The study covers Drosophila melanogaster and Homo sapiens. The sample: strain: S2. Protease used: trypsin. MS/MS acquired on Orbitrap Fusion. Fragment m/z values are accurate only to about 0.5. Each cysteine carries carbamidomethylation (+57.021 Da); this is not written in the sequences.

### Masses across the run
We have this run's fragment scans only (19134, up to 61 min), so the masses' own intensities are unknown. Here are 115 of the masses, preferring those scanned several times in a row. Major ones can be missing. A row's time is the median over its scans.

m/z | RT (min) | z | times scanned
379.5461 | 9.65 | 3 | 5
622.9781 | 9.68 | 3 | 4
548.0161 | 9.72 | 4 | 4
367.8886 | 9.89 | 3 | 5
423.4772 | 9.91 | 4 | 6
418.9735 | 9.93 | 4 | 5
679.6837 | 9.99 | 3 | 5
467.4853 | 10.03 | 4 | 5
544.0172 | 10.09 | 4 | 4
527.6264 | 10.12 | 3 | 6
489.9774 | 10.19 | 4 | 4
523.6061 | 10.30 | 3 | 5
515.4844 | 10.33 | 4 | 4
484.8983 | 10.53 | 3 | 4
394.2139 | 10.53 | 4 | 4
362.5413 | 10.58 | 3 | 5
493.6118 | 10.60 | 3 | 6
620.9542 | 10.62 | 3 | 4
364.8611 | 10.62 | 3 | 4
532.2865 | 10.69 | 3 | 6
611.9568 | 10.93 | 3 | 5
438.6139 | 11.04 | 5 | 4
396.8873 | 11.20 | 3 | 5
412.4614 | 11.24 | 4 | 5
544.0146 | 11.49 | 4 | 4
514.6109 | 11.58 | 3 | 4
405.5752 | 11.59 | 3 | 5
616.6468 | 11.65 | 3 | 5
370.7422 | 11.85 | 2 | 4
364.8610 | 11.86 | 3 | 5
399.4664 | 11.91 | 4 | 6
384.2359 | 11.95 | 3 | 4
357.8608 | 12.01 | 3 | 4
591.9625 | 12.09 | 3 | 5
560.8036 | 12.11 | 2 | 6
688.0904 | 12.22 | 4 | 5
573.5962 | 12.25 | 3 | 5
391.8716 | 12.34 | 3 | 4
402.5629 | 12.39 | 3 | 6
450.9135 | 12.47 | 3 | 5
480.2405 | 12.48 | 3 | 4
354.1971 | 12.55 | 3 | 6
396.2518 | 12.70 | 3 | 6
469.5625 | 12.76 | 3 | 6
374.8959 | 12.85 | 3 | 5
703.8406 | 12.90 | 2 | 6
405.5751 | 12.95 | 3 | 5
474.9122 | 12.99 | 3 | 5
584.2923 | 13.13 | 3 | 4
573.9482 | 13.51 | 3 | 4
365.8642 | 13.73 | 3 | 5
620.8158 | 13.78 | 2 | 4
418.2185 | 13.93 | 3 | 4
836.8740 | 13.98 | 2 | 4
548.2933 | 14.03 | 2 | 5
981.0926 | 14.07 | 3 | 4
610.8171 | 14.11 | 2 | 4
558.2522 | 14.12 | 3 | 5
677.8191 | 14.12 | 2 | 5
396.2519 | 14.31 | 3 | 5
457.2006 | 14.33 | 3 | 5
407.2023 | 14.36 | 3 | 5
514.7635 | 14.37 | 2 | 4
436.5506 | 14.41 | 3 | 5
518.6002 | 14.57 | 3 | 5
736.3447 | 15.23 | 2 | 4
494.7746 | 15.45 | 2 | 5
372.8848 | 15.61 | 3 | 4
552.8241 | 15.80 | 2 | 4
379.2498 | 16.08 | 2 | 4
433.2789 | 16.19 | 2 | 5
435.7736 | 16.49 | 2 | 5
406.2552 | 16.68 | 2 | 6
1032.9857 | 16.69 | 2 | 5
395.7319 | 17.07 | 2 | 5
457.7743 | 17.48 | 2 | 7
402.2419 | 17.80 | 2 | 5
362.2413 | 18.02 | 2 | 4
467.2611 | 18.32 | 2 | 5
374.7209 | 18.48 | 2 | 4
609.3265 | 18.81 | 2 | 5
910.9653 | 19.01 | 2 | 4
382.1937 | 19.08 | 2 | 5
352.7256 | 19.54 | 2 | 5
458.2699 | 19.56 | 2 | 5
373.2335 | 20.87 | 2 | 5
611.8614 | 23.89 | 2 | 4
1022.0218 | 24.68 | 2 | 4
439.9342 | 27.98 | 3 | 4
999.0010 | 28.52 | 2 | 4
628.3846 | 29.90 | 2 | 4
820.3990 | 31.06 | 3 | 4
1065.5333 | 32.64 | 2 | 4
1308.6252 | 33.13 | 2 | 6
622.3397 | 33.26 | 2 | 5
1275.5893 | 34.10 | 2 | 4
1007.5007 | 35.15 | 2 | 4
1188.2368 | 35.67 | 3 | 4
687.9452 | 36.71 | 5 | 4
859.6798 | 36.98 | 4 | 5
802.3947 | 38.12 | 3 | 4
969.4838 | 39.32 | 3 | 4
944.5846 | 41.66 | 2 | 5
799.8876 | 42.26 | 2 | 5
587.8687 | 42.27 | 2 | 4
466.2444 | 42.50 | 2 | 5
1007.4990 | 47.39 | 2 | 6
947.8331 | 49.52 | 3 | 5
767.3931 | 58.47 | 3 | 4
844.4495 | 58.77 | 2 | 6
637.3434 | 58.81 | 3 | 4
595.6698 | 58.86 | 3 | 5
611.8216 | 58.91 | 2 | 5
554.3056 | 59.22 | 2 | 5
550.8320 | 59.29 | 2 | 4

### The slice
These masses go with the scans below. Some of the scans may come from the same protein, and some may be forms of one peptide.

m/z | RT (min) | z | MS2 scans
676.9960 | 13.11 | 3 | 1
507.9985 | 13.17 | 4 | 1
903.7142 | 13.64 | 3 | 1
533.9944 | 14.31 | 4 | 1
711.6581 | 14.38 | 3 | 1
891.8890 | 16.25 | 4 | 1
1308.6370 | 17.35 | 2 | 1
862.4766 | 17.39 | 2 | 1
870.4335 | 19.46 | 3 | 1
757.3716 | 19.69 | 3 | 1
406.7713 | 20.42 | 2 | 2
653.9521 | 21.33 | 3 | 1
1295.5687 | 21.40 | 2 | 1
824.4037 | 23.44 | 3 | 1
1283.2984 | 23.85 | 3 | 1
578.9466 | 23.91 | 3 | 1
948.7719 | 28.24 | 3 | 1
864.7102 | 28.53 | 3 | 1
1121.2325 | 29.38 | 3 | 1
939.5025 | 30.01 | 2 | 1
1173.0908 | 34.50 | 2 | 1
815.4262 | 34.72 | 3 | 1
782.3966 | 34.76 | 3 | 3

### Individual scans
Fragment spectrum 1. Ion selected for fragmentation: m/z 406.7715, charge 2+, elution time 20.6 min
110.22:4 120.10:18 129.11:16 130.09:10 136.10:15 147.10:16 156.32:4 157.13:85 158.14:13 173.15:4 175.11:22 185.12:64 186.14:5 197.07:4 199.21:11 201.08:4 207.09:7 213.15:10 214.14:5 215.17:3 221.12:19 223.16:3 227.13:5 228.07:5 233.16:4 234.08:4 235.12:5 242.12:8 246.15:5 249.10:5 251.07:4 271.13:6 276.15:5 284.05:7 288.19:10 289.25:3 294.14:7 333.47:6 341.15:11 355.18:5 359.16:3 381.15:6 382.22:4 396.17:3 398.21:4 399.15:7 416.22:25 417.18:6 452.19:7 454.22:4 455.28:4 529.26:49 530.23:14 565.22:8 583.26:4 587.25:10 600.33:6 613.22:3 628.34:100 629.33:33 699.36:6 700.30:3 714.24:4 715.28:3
Labelled peaks: 175.11 is y1 +R, 288.19 is y2 +L, 416.22 is y3 +Q, 529.26 is y4 +I, 628.34 is y5 +V, 185.12 is b2 +AI, 271.13 is y2-NH3, 157.13 is a2, 417.18 is y3 13C, 530.23 is y4 13C, 629.33 is y5 13C
Peptide call: AIVIQLR (prob. 80%); or other (prob. 20%)

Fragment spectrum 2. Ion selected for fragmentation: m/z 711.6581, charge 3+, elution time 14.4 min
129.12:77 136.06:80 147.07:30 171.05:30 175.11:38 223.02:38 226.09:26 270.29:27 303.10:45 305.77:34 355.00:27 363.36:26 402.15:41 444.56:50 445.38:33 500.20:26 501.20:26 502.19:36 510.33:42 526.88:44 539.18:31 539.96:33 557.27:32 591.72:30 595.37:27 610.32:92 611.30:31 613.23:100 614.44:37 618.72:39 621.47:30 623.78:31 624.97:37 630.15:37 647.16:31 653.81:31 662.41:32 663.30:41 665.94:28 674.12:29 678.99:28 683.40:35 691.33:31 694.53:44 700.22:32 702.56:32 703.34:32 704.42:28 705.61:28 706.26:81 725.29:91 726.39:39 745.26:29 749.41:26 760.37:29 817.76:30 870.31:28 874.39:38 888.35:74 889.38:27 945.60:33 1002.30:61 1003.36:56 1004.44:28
Labelled peaks: 175.11 is y1 +R, 303.10 is y2 +Q, 402.15 is y3 +V, 539.18 is y4 +H, 270.29 is y4^2+, 610.32 is y5 +A, 725.29 is y6 +D, 363.36 is y6^2+, 888.35 is y7 +Y, 1002.30 is y8 +N, 630.15 is y10^2+ +EQ, 817.76 is y13^2+ +FIN, 500.20 is b4, 647.16 is b5 +F, 760.37 is b6 +I, 874.39 is b7 +N, 870.31 is y7-H2O, 502.19 is b8^2+ or y8^2+, 136.06 is Imm-Y, 611.30 is y5 13C, 726.39 is y6 13C, 889.38 is y7 13C
Peptide call: CTHTFINEQNYDAHVQR (prob. 99%)

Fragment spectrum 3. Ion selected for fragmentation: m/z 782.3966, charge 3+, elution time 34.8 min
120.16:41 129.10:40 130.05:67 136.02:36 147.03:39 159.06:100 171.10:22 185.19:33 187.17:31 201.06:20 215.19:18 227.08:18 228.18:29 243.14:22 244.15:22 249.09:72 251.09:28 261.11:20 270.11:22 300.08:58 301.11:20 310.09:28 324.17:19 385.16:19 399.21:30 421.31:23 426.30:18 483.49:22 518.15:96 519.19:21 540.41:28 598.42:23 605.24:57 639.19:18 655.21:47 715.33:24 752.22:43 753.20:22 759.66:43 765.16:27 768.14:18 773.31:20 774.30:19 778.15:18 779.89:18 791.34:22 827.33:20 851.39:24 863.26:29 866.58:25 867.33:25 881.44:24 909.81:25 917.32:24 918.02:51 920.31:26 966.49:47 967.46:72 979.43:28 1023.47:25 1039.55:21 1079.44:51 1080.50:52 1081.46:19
Labelled peaks: 147.03 is y1 +K, 261.11 is y2 +N, 421.31 is y3 +C, 518.15 is y4 +P, 605.24 is y5 +S, 752.22 is y6 +F, 979.43 is y8 +VQ, 1080.50 is y9 +T, 251.09 is b2 +HL, 598.42 is b5 +LSF, 300.08 is b5^2+, 655.21 is b6 +G, 851.39 is b8 +PV, 426.30 is b8^2+, 966.49 is b9 +D, 1079.44 is b10 +L, 540.41 is b10^2+, 129.10 is y1-H2O, 243.14 is y2-H2O, 244.15 is y2-NH3, 863.26 is y7-NH3, 120.16 is Imm-F, 159.06 is Imm-W, 519.19 is y4 13C, 753.20 is y6 13C, 1081.46 is y9 13C
Peptide call: HLLSFGPVDLWTVQFSPCNK (prob. 99%)

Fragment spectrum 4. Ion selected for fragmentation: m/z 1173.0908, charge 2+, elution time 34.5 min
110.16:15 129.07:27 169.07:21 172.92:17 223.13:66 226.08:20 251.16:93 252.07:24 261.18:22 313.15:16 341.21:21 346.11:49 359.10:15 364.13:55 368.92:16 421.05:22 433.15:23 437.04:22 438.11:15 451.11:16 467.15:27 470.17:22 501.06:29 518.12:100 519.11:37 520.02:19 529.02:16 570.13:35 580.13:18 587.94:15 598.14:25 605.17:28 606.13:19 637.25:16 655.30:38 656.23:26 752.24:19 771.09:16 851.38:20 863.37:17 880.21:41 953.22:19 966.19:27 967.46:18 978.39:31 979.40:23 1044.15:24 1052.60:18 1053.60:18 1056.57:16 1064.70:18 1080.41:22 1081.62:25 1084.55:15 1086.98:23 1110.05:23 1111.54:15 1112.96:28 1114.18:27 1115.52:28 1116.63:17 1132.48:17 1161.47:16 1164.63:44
The same neutral mass as scan 3, at another charge and at about the same time. The peaks in common include scan 3's b6, b8, b9, y2, y3, y4, y5 and y9.
Labelled peaks: 261.18 is y2 +NK, 421.05 is y3 +C, 518.12 is y4 +P, 605.17 is y5 +S, 880.21 is y7 +QF, 1080.41 is y9 +TV, 251.16 is b2 +HL, 364.13 is b3 +L, 451.11 is b4 +S, 598.14 is b5 +F, 655.30 is b6 +G, 851.38 is b8 +PV, 966.19 is b9 +D, 129.07 is y1-H2O, 501.06 is y4-NH3, 863.37 is y7-NH3, 346.11 is b3-H2O, 433.15 is b4-H2O, 580.13 is b5-H2O, 637.25 is b6-H2O, 223.13 is a2, 752.24 is y6 or b7, 519.11 is y4 13C
Peptide call: HLLSFGPVDLWTVQFSPCNK (prob. 99%)

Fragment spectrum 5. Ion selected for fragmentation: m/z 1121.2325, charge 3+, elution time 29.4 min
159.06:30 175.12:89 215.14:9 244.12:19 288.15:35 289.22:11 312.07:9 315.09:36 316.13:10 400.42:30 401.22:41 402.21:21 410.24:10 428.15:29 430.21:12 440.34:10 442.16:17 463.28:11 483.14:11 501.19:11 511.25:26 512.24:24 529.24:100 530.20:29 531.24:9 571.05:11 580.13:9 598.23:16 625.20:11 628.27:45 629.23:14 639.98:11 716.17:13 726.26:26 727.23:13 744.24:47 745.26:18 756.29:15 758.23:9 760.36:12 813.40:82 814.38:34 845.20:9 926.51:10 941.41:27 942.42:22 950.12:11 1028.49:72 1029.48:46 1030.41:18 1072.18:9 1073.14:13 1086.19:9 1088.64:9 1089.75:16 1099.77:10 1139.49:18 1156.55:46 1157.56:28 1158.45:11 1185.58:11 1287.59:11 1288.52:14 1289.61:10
Labelled peaks: 175.12 is y1 +R, 288.15 is y2 +I, 401.22 is y3 +L, 628.27 is y5 +VQ, 756.29 is y6 +Q, 813.40 is y7 +G, 941.41 is y8 +Q, 1028.49 is y9 +S, 1156.55 is y10 +Q, 1287.59 is y11 +M, 244.12 is b3 +SGV, 315.09 is b4 +A, 428.15 is b5 +L, 744.24 is b8 +TSQ, 1185.58 is b13, 1139.49 is y10-NH3, 410.24 is b5-H2O, 598.23 is b7-H2O, 726.26 is b8-H2O, 501.19 is a6, 511.25 is y4-H2O or b6-H2O, 529.24 is y4 or b6, 159.06 is Imm-W, 629.23 is y5 13C, 745.26 is b8 13C, 814.38 is y7 13C, 1029.48 is y9 13C
Peptide call: SGVALTSQPSSAVISSSNSGAWMQSQGQVQLIR (prob. 99%)

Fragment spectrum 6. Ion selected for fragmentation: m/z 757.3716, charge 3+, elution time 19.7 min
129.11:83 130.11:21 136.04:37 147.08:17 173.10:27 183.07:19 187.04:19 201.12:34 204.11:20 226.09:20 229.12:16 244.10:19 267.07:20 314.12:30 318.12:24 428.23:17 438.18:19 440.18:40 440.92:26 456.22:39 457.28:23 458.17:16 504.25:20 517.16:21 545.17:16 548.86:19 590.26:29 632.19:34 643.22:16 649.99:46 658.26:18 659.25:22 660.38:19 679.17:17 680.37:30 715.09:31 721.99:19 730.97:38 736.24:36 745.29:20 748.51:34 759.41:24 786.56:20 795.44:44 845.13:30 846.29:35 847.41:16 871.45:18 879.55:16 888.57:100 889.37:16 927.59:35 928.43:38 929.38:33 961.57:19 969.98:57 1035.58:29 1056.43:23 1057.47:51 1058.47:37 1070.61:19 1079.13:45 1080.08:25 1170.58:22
Labelled peaks: 147.08 is y1 +K, 204.11 is y2 +G, 318.12 is y3 +N, 517.16 is y5 +AQ, 632.19 is y6 +D, 745.29 is y7 +L, 846.29 is y8 +T, 680.37 is y13^2+, 730.97 is y14^2+ +T, 795.44 is y15^2+ +E, 845.13 is y16^2+ +V, 888.57 is y17^2+ +S, 969.98 is y18^2+ +Y, 1035.58 is y19^2+ +M, 1079.13 is y20^2+ +S, 201.12 is b2 +IS, 548.86 is b10^2+, 129.11 is y1-H2O, 187.04 is y2-NH3, 428.23 is y4-H2O, 721.99 is y14-H2O^2+, 879.55 is y17-H2O^2+, 183.07 is b2-H2O, 314.12 is b3-H2O, 173.10 is a2, 136.04 is Imm-Y, 847.41 is y8 13C
Peptide call: ISMYSVETGKAEQTLDAQNGK (prob. 99%)

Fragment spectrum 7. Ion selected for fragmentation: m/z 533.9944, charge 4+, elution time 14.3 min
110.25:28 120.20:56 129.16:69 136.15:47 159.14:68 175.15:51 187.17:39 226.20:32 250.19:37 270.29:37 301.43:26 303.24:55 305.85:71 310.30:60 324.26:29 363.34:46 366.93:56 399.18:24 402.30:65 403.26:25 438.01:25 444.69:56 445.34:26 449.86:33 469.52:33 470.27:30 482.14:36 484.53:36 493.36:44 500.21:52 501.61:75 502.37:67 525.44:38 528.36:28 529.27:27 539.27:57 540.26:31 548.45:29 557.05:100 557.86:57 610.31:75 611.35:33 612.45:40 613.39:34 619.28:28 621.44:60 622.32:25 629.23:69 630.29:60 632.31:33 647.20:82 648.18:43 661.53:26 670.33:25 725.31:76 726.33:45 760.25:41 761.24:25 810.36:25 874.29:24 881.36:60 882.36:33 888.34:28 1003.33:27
The same neutral mass as scan 2, at another charge and at about the same time. Shared peaks include scan 2's b7, y1, y2, y3, y4, y5, y6 and y7.
Labelled peaks: 175.15 is y1 +R, 303.24 is y2 +Q, 402.30 is y3 +V, 539.27 is y4 +H, 610.31 is y5 +A, 725.31 is y6 +D, 888.34 is y7 +Y, 399.18 is b3 +CTH, 500.21 is b4 +T, 647.20 is b5 +F, 324.26 is b5^2+, 760.25 is b6 +I, 874.29 is b7 +N, 438.01 is b7^2+, 1003.33 is b8 +E, 482.14 is b4-H2O, 629.23 is b5-H2O, 619.28 is a5, 110.25 is Imm-H, 120.20 is Imm-F, 136.15 is Imm-Y, 403.26 is y3 13C, 611.35 is y5 13C, 648.18 is b5 13C, 726.33 is y6 13C, 761.24 is b6 13C
Peptide call: CTHTFINEQNYDAHVQR (prob. 99%)

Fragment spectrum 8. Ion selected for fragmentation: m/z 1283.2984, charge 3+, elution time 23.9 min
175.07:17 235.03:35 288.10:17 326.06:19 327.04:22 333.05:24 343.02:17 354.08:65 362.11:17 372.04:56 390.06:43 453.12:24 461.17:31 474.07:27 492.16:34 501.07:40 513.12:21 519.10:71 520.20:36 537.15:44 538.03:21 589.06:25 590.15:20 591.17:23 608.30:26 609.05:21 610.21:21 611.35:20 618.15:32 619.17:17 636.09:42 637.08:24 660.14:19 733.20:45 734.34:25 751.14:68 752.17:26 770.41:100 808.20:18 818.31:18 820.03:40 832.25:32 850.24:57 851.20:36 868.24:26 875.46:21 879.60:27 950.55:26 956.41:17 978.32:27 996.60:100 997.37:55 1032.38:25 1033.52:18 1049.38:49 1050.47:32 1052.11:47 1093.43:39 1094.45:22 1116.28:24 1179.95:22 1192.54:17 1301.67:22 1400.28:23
Labelled peaks: 175.07 is y1 +R, 333.05 is y3 +GT, 461.17 is y4 +Q, 1093.43 is y10, 1192.54 is y11 +V, 770.41 is y14^2+ +PHL, 820.03 is y15^2+ +V, 996.60 is y18^2+ +PQQ, 1400.28 is y25^2+, 390.06 is b5, 537.15 is b6 +F, 636.09 is b7 +V, 751.14 is b8 +D, 850.24 is b9 +V, 978.32 is b10 +Q, 1049.38 is b11 +A, 372.04 is b5-H2O, 618.15 is b7-H2O, 733.20 is b8-H2O, 832.25 is b9-H2O, 362.11 is a5, 519.10 is b6-H2O or y9^2+, 1032.38 is b11-NH3 or b20-H2O^2+, 1179.95 is y21-NH3^2+ or y21-H2O^2+, 538.03 is b6 13C, 734.34 is b8-H2O 13C, 752.17 is b8 13C, 851.20 is b9 13C, 1050.47 is b11 13C, 1094.45 is y10 13C
Peptide call: SGSSAFVDVQAPTPQQQQPQQVPHLVGSTQMQQGTR (prob. 90%)

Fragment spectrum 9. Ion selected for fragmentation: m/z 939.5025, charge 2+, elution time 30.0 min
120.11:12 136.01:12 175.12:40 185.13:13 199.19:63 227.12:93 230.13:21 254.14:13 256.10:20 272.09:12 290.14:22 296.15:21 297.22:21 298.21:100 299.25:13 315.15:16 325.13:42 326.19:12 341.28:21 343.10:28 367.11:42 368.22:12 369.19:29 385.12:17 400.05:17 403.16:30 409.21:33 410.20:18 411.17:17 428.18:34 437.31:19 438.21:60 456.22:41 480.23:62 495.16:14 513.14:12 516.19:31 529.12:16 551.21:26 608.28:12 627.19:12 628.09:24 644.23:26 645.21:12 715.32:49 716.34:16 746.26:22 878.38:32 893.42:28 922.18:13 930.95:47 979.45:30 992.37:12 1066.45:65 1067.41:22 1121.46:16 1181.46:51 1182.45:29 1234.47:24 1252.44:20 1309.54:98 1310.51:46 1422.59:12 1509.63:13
Labelled peaks: 175.12 is y1 +R, 290.14 is y2 +D, 403.16 is y3 +L, 516.19 is y4 +L, 644.23 is y5 +Q, 715.32 is y6 +A, 878.38 is y7 +Y, 979.45 is y8 +T, 1066.45 is y9 +S, 1181.46 is y10 +D, 1252.44 is y11 +A, 1309.54 is y12 +G, 1422.59 is y13 +I, 1509.63 is y14 +S, 227.12 is b2 +LL, 298.21 is b3 +A, 369.19 is b4 +A, 456.22 is b5 +S, 272.09 is y2-H2O, 385.12 is y3-H2O, 438.21 is b5-H2O, 551.21 is b6-H2O, 608.28 is b7-H2O, 199.19 is a2, 341.28 is a4, 428.18 is a5, 627.19 is y5-NH3 or y11^2+, 1234.47 is b13 or y11-H2O, 136.01 is Imm-Y, 645.21 is y5 13C, 716.34 is y6 13C, 1067.41 is y9 13C, 1182.45 is y10 13C, 1310.51 is y12 13C
Peptide call: LLAASIGADSTYAQLLDR (prob. 99%)

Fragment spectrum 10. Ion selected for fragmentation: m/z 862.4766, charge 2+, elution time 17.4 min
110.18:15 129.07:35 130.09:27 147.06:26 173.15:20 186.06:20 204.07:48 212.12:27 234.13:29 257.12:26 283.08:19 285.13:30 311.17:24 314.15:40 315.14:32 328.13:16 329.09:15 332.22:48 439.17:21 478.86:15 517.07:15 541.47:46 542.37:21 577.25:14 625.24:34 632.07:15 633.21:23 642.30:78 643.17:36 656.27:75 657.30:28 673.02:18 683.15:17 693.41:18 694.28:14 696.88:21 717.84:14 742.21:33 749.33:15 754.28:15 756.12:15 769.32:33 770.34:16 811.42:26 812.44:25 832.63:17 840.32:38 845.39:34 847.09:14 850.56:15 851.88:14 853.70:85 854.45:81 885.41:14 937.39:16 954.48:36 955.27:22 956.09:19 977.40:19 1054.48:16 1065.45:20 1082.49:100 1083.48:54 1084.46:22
Labelled peaks: 147.06 is y1 +K, 204.07 is y2 +G, 332.22 is y3 +Q, 642.30 is y6 +PNV, 770.34 is y7 +Q, 329.09 is b3 +RAT, 656.27 is b6 +VID, 769.32 is b7 +L, 840.32 is b8 +A, 954.48 is b9 +N, 1082.49 is b10 +Q, 186.06 is y2-H2O, 314.15 is y3-H2O, 625.24 is y6-NH3, 311.17 is b3-H2O, 1065.45 is b10-NH3, 129.07 is a1, 937.39 is b9-NH3 or y9-H2O, 853.70 is p-H2O^2+, 643.17 is y6 13C, 657.30 is b6 13C, 1083.48 is b10 13C
Peptide call: RATVIDLANQPNVQGK (prob. 99%)

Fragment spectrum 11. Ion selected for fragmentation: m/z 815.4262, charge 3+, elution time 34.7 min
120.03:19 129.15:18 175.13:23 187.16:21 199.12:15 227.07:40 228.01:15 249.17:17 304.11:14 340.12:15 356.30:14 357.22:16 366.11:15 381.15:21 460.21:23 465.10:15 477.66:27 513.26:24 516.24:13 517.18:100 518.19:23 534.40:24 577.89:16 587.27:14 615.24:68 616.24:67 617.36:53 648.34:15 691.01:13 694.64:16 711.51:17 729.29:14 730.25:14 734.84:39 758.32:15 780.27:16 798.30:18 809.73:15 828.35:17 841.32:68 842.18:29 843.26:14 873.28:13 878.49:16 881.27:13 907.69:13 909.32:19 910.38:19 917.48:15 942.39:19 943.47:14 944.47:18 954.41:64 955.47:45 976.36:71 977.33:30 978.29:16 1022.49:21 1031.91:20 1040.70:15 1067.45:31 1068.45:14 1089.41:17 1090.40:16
Labelled peaks: 175.13 is y1 +R, 304.11 is y2 +E, 460.21 is y4 +GV, 517.18 is y5 +G, 616.24 is y6 +V, 729.29 is y7 +L, 976.36 is y9 +CS, 1089.41 is y10 +L, 516.24 is b4, 615.24 is b5 +V, 841.32 is b7 +PE, 954.41 is b8 +L, 477.66 is b8^2+, 1067.45 is b9 +L, 534.40 is b9^2+, 577.89 is b10^2+ +S, 734.84 is b13^2+ +SNL, 587.27 is a5, 518.19 is y5 13C, 842.18 is b7 13C, 955.47 is b8 13C, 977.33 is y9 13C, 1068.45 is b9 13C
Peptide call: RIDMVPELLSSNLCSLVGGVER (prob. 99%)

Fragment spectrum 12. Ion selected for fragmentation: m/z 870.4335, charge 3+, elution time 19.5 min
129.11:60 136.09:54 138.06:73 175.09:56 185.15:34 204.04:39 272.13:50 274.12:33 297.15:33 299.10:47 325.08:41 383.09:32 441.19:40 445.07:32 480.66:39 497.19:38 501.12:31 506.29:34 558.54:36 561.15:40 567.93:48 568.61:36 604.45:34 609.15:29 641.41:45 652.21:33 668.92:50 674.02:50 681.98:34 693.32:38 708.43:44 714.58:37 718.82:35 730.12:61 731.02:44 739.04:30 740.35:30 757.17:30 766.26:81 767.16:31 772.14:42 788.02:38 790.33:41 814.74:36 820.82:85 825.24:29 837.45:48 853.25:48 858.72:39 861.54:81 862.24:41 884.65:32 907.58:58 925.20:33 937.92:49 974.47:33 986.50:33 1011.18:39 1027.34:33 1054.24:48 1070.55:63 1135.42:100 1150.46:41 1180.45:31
Labelled peaks: 175.09 is y1 +R, 497.19 is y4 +ANH, 766.26 is y7 +PGD, 837.45 is y8 +A, 1135.42 is y11 +PNS, 681.98 is y14^2+ +GVA, 825.24 is y26^3+, 1150.46 is b12, 767.16 is y7 13C
Peptide call: HNN(deam)GGLLVTAATPGVAPNSAPGDANHR (prob. 35%); or HN(deam)NGGLLVTAATPGVAPNSAPGDANHR (prob. 10%); or other (prob. 55%)
Positional isomers that this scan does not fully resolve.

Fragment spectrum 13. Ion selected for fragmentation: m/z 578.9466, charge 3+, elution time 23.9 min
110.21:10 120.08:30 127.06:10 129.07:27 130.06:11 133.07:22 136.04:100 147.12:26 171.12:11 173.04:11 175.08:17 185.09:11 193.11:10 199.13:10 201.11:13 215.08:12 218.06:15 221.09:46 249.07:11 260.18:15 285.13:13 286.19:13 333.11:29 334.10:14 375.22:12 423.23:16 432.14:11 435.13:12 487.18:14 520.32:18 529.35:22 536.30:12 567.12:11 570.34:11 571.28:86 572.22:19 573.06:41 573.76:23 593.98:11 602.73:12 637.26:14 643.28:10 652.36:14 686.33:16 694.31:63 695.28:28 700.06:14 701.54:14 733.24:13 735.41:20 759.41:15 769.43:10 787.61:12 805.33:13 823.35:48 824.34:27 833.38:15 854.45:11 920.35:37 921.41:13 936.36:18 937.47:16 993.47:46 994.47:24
Labelled peaks: 175.08 is y1 +R, 375.22 is y3 +TV, 571.28 is y5 +PV, 286.19 is y5^2+, 686.33 is y6 +D, 833.38 is y7 +F, 920.35 is y8 +S, 529.35 is y9^2+ +H, 602.73 is y10^2+ +F, 652.36 is y11^2+ +V, 759.41 is y13^2+ +DV, 218.06 is b2 +CG, 333.11 is b3 +D, 432.14 is b4 +V, 133.07 is a1, 573.06 is p-H2O^3+, 120.08 is Imm-F, 572.22 is y5 13C, 921.41 is y8 13C
Peptide call: CGDVVFHSFDPVTVR (prob. 99%)

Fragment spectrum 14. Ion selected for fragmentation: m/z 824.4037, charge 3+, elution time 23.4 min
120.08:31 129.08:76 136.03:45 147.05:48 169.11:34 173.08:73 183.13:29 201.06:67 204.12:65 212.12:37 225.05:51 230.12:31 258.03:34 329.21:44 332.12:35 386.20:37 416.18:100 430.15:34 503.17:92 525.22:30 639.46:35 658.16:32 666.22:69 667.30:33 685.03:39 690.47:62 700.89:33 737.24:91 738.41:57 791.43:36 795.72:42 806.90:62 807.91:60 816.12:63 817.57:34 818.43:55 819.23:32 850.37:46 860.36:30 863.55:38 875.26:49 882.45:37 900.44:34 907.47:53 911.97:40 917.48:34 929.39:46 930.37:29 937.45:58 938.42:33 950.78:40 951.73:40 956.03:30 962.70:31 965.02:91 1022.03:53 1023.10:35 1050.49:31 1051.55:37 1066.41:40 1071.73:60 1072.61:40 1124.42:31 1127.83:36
Labelled peaks: 147.05 is y1 +K, 204.12 is y2 +G, 416.18 is y4 +PD, 503.17 is y5 +S, 666.22 is y6 +Y, 737.24 is y7 +A, 850.37 is y8 +I, 937.45 is y9 +S, 1050.49 is y10 +L, 907.47 is y17^2+, 965.02 is y18^2+ +D, 201.06 is b2 +AE, 430.15 is b4 +QT, 129.08 is y1-H2O, 956.03 is y18-H2O^2+, 183.13 is b2-H2O, 173.08 is a2, 658.16 is b6 or y12^2+, 818.43 is p-H2O^3+, 136.03 is Imm-Y, 667.30 is y6 13C, 938.42 is y9 13C
Peptide call: AEQTLDAQN(deam)GKYTLSIAYSPDGK (prob. 90%)

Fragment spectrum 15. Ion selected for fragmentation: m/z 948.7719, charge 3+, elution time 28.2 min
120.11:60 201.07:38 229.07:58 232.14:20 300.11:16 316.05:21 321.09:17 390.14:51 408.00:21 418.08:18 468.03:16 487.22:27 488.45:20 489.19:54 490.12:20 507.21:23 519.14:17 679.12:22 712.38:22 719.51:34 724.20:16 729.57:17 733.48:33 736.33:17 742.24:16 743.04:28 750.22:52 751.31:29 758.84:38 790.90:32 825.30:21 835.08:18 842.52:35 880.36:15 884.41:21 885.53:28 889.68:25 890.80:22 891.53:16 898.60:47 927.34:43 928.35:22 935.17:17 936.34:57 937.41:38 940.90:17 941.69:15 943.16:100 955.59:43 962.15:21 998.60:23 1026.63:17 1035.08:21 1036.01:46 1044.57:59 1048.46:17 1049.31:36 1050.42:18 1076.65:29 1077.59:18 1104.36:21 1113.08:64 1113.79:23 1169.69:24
Labelled peaks: 232.14 is y2 +GR, 418.08 is y3 +W, 519.14 is y4 +T, 679.12 is y5 +C, 750.22 is y6 +A, 936.34 is y7 +W, 1049.31 is y8 +L, 758.84 is y12^2+, 1044.57 is y17^2+, 1113.08 is y18^2+ +H, 1169.69 is y19^2+ +L, 321.09 is b2 +(ac)-MF, 408.00 is b3 +S, 507.21 is b4 +V, 885.53 is b7 +LHK, 733.48 is b12^2+, 790.90 is b13^2+ +D, 898.60 is b15^2+ +SQ, 1048.46 is b17^2+ +LW, 390.14 is b3-H2O, 825.30 is b14-H2O^2+, 489.19 is b4-H2O or b12^3+, 120.11 is Imm-F, 751.31 is y6 13C, 937.41 is y7 13C, 1050.42 is y8 13C
Peptide call: (ac)-MFSVLHKEENAHDSQLWACTWGR (prob. 99%)

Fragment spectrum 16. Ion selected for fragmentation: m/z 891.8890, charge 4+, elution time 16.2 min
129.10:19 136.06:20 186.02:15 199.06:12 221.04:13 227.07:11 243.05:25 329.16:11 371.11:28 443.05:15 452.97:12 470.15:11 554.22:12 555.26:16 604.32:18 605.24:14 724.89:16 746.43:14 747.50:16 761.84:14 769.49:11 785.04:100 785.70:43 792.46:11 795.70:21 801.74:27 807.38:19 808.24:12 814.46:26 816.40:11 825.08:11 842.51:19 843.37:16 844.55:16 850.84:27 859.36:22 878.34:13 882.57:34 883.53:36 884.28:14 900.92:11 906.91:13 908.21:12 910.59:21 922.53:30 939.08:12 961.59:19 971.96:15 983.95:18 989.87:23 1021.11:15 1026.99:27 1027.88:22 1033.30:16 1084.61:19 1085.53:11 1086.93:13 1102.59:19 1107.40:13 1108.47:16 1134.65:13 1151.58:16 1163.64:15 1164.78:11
Labelled peaks: 329.16 is y3 +PGR, 443.05 is y4 +N, 816.40 is y14^2+, 910.59 is y16^2+ +GM, 983.95 is y17^2+ +F, 1084.61 is y19^2+ +NS, 1163.64 is y21^2+ +SA, 989.87 is y26^3+, 243.05 is b2 +NQ, 371.11 is b3 +Q, 470.15 is b4 +V, 1107.40 is y10 or b9-H2O, 1108.47 is b9-NH3 or y29^3+, 136.06 is Imm-Y
Peptide call: NQQVQSYNYNSANSFGMHSYHPQGNHMNPGR (prob. 99%)

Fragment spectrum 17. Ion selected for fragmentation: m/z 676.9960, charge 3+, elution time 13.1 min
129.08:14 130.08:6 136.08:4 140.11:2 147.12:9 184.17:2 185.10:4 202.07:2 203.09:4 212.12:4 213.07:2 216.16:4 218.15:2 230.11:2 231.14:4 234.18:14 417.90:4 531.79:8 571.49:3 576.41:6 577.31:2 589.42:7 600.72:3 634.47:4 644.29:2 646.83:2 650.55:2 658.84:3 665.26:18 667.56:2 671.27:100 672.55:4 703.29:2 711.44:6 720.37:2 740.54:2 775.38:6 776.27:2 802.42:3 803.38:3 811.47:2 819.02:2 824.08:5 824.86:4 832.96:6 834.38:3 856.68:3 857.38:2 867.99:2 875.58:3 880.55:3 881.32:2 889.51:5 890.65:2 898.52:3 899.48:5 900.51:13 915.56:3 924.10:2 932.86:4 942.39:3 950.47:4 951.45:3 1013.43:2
Labelled peaks: 147.12 is y1 +K, 234.18 is y2 +S, 646.83 is y11^2+, 711.44 is y12^2+ +E, 775.38 is y13^2+ +K, 900.51 is y15^2+ +SY, 230.11 is b2 +QT, 898.52 is b15^2+, 129.08 is y1-H2O, 216.16 is y2-H2O, 212.12 is b2-H2O, 202.07 is a2, 671.27 is p-H2O^3+, 136.08 is Imm-Y
Peptide call: QTSYKEDDLDRETTISK (prob. 99%)

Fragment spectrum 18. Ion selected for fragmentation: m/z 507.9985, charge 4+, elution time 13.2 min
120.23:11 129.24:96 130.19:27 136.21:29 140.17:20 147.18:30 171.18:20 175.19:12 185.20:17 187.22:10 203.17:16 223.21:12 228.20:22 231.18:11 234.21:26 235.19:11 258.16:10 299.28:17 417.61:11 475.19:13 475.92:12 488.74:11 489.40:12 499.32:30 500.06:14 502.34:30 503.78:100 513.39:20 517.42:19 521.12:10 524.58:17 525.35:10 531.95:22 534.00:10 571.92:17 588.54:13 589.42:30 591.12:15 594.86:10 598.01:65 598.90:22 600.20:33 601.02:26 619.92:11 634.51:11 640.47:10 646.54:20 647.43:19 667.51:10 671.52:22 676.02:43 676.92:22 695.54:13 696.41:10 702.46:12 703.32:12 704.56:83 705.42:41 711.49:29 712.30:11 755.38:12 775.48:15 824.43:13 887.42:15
Same neutral mass as scan 17, at another charge and at about the same time. The peaks in common include scan 17's y1, y2, y12^2+ and y13^2+.
Labelled peaks: 147.18 is y1 +K, 234.21 is y2 +S, 589.42 is y10^2+, 711.49 is y12^2+ +ED, 775.48 is y13^2+ +K, 598.01 is b10^2+, 676.02 is b11^2+ +R, 129.24 is y1-H2O, 475.19 is y8^2+ or b8-H2O^2+, 531.95 is y9^2+ or b9-H2O^2+, 503.78 is p-H2O^4+, 136.21 is Imm-Y
Peptide call: QTSYKEDDLDRETTISK (prob. 99%)

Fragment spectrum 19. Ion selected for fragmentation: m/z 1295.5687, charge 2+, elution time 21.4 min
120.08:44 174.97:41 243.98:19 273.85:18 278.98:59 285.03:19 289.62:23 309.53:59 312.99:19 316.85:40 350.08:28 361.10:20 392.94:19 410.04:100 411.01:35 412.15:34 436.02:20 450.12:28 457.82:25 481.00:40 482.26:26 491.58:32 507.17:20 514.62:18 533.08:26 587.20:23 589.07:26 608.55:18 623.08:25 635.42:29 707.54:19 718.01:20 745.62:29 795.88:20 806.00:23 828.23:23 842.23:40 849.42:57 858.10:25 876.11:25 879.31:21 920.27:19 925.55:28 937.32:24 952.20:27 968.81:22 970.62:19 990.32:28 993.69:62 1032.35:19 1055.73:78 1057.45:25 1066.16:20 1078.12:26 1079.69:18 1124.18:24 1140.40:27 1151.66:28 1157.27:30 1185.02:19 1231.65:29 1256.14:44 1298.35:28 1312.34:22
Labelled peaks: 174.97 is y1 +R, 450.12 is y3 +FQ, 507.17 is y4 +G, 879.31 is y8, 278.98 is b2 +M(ox)M, 410.04 is b3 +M, 481.00 is b4 +A, 285.03 is y2-H2O, 411.01 is b3 13C
Peptide call: M(ox)MMAPASSAPGADGSSTSGATVTGFQR selected as M+1 (prob. 55%); or MM(ox)MAPASSAPGADGSSTSGATVTGFQR selected as M+1 (prob. 30%); or MMM(ox)APASSAPGADGSSTSGATVTGFQR selected as M+1 (prob. 5%)
Positional isomers that this scan does not fully resolve.

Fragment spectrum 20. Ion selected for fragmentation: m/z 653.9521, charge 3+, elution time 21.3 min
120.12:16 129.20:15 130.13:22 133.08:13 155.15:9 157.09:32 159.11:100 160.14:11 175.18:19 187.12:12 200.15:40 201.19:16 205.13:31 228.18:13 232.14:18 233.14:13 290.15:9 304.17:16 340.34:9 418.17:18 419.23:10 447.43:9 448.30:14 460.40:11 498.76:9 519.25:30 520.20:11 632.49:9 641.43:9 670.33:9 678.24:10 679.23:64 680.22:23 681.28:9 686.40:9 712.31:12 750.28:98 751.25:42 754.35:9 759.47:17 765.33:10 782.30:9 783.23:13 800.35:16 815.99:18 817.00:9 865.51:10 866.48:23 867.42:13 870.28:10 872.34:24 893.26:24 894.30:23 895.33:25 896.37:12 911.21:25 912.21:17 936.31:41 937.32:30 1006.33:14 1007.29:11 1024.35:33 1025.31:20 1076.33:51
Relative to scan 15, the neutral mass is about 884.46 Da lighter. Recurring here: that scan's y2, y3, y4, y5, y6 and y7.
Labelled peaks: 175.18 is y1 +R, 232.14 is y2 +G, 418.17 is y3 +W, 519.25 is y4 +T, 679.23 is y5 +C, 340.34 is y5^2+, 750.28 is y6 +A, 936.31 is y7 +W, 783.23 is b7, 911.21 is b8 +Q, 1024.35 is b9 +L, 641.43 is b11^2+ +WA, 157.09 is y1-H2O, 678.24 is b6-H2O, 1006.33 is b9-H2O, 712.31 is b12-H2O^2+, 893.26 is b15^2+ or b8-H2O, 159.11 is Imm-W, 520.20 is y4 13C, 680.22 is y5 13C, 751.25 is y6 13C, 912.21 is b8 13C, 937.32 is y7 13C, 1007.29 is b9-H2O 13C, 1025.31 is b9 13C
Peptide call: EENAHDSQLWACTWGR (prob. 99%)

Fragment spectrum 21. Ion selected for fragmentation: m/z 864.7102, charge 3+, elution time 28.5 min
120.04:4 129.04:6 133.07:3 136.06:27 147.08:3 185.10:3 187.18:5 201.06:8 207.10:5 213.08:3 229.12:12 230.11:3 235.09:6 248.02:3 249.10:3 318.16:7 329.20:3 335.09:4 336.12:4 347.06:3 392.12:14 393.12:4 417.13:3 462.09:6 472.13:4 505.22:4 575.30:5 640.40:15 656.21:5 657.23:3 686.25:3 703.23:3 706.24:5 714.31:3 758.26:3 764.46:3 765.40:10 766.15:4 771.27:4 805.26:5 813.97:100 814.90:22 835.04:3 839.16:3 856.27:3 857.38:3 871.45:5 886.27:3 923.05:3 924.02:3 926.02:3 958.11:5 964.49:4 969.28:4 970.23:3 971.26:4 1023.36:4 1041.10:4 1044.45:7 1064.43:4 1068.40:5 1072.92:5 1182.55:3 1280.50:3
Labelled peaks: 335.09 is y2 +CR, 472.13 is y3 +H, 656.21 is y5 +AL, 771.27 is y6 +D, 886.27 is y7 +D, 765.40 is y13^2+, 813.97 is y14^2+ +P, 871.45 is y15^2+ +D, 964.49 is y17^2+ +SV, 1044.45 is y18^2+ +C, 1182.55 is y20^2+ +YI, 229.12 is b2 +DL, 392.12 is b3 +Y, 505.22 is b4 +I, 201.06 is a2, 136.06 is Imm-Y, 393.12 is b3 13C
Peptide call: DLYICSVDPPGCTDIDDALHCR (prob. 99%)

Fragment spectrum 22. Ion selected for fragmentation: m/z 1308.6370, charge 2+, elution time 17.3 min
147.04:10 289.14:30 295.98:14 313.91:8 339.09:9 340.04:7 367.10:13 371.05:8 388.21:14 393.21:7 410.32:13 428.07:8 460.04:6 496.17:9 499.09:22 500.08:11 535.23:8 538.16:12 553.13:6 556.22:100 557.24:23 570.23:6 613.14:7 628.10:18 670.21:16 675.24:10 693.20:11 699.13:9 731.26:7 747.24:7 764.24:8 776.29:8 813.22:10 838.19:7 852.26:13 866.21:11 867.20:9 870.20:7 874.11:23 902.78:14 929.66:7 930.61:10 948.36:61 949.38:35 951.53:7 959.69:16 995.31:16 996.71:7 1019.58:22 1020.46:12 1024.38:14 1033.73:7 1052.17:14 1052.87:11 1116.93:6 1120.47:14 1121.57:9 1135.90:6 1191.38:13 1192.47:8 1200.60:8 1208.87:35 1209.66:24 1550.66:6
Labelled peaks: 147.04 is y1 +K, 289.14 is y3 +AA, 388.21 is y4 +V, 556.22 is y6 +PA, 693.20 is y7 +H, 764.24 is y8 +A, 948.36 is y10 +PS, 1019.58 is y11 +A, 1120.47 is y12 +T, 1191.38 is y13 +A, 1550.66 is y18, 874.11 is y20^2+ +PV, 959.69 is y23^2+ +GGG, 1052.17 is y26^2+ +GGA, 1116.93 is y27^2+ +E, 1208.87 is y29^2+ +PS, 628.10 is b7, 699.13 is b8 +A, 813.22 is b10 +GG, 870.20 is b11 +G, 371.05 is y4-NH3, 538.16 is y6-H2O, 675.24 is y7-H2O, 367.10 is b4-H2O, 496.17 is b5-H2O, 553.13 is b6-H2O, 852.26 is b11-H2O, 557.24 is y6 13C, 949.38 is y10 13C, 1020.46 is y11 13C, 1121.57 is y12 13C, 1192.47 is y13 13C
Peptide call: (ac)-SAPSEGGAGGGPVGGGSTATAPSAHPAVAAK (prob. 99%)

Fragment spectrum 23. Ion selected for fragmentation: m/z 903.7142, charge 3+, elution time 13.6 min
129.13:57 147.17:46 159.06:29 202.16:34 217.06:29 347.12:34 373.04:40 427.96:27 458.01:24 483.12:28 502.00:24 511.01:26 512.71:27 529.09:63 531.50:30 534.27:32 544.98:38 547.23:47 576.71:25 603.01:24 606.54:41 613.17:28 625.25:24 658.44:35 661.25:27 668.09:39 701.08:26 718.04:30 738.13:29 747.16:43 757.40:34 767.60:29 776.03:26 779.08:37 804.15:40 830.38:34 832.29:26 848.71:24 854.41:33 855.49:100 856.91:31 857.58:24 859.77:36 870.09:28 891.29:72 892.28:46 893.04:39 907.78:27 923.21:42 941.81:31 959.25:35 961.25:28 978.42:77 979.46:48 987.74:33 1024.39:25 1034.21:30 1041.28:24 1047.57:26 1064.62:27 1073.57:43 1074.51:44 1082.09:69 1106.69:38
Labelled peaks: 147.17 is y1 +K, 347.12 is y3 +AE, 804.15 is y8, 891.29 is y9 +S, 978.42 is y10 +S, 1106.69 is y11 +Q, 776.03 is y15^2+, 1082.09 is y21^2+, 217.06 is b2 +TD, 547.23 is b5 +NSE, 129.13 is y1-H2O, 1024.39 is y20-H2O^2+, 1041.28 is b10-NH3, 857.58 is b16-H2O^2+, 747.16 is y7 or y14^2+, 159.06 is Imm-W, 892.28 is y9 13C, 979.46 is y10 13C
Peptide call: TDNSEPQN(deam)GNTGWSNQSSGSQNAAEK (prob. 70%); or TDNSEPQNGN(deam)TGWSNQSSGSQNAAEK (prob. 10%); or other (prob. 20%)
Positional isomers that this scan does not fully resolve.

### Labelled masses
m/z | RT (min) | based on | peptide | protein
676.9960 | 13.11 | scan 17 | QTSYKEDDLDRETTISK | ZIPIC
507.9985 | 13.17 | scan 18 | QTSYKEDDLDRETTISK | ZIPIC
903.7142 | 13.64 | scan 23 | TDNSEPQN(deam)GNTGWSNQSSGSQNAAEK (site uncertain) | TBPH
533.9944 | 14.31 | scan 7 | CTHTFINEQNYDAHVQR | ZIPIC
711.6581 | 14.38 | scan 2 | CTHTFINEQNYDAHVQR | ZIPIC
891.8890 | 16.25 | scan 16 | NQQVQSYNYNSANSFGMHSYHPQGNHMNPGR | TBPH
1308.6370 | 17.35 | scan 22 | (ac)-SAPSEGGAGGGPVGGGSTATAPSAHPAVAAK | Sap130
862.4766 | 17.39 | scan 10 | RATVIDLANQPNVQGK | Sap130
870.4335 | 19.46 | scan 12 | HNN(deam)GGLLVTAATPGVAPNSAPGDANHR (only a guess) | Sap130, if the peptide is right
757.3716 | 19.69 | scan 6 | ISMYSVETGKAEQTLDAQNGK | Ski8
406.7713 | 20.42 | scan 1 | AIVIQLR (uncertain) | Mad1, if the peptide is right
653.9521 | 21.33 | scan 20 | EENAHDSQLWACTWGR | Ski8
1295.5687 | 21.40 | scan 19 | M(ox)MMAPASSAPGADGSSTSGATVTGFQR selected as M+1 (site uncertain) | Sap130
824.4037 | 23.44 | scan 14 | AEQTLDAQN(deam)GKYTLSIAYSPDGK | Ski8
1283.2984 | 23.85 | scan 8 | SGSSAFVDVQAPTPQQQQPQQVPHLVGSTQMQQGTR | Sap130
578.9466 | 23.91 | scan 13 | CGDVVFHSFDPVTVR | Dis3
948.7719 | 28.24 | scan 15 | (ac)-MFSVLHKEENAHDSQLWACTWGR | Ski8
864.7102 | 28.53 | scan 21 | DLYICSVDPPGCTDIDDALHCR | Dis3
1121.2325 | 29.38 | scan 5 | SGVALTSQPSSAVISSSNSGAWMQSQGQVQLIR | Sap130
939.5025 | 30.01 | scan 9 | LLAASIGADSTYAQLLDR | Dis3
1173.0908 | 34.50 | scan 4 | HLLSFGPVDLWTVQFSPCNK | Ski8
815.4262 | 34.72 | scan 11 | RIDMVPELLSSNLCSLVGGVER | Dis3
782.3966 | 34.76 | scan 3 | HLLSFGPVDLWTVQFSPCNK | Ski8

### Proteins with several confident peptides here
- Scans 2, 7, 17 and 18: 2 peptides of Zinc finger protein ZIPIC (ZIPIC, Q9VAB8). These scans cover residues 90-106 and 435-451 of its 457 residues.
- Scans 3, 4, 6, 14, 15 and 20: 5 peptides of Uncharacterized protein (Ski8, Q9XZ19). These scans cover residues 1-23, 121-140 and 151-183 of its 331 residues.
- Scans 5, 8, 10, 19 and 22: 5 peptides of Sin3A-associated protein 130, isoform A (Sap130, Q9XZ09). These scans cover residues 2-32, 207-239, 580-606, 928-963 and 1103-1118 of its 1219 residues. Scan 12 may belong here too.
- Scans 9, 11, 13 and 21: 4 peptides of Exosome complex exonuclease RRP44 (Dis3, Q9BI20). These scans cover residues 479-500, 544-565, 800-817 and 914-928 of its 983 residues.
- Scans 16 and 23: 2 peptides of TAR DNA-binding protein 43 (TBPH, Q8SXP8). These scans cover residues 270-300 and 502-527 of its 531 residues.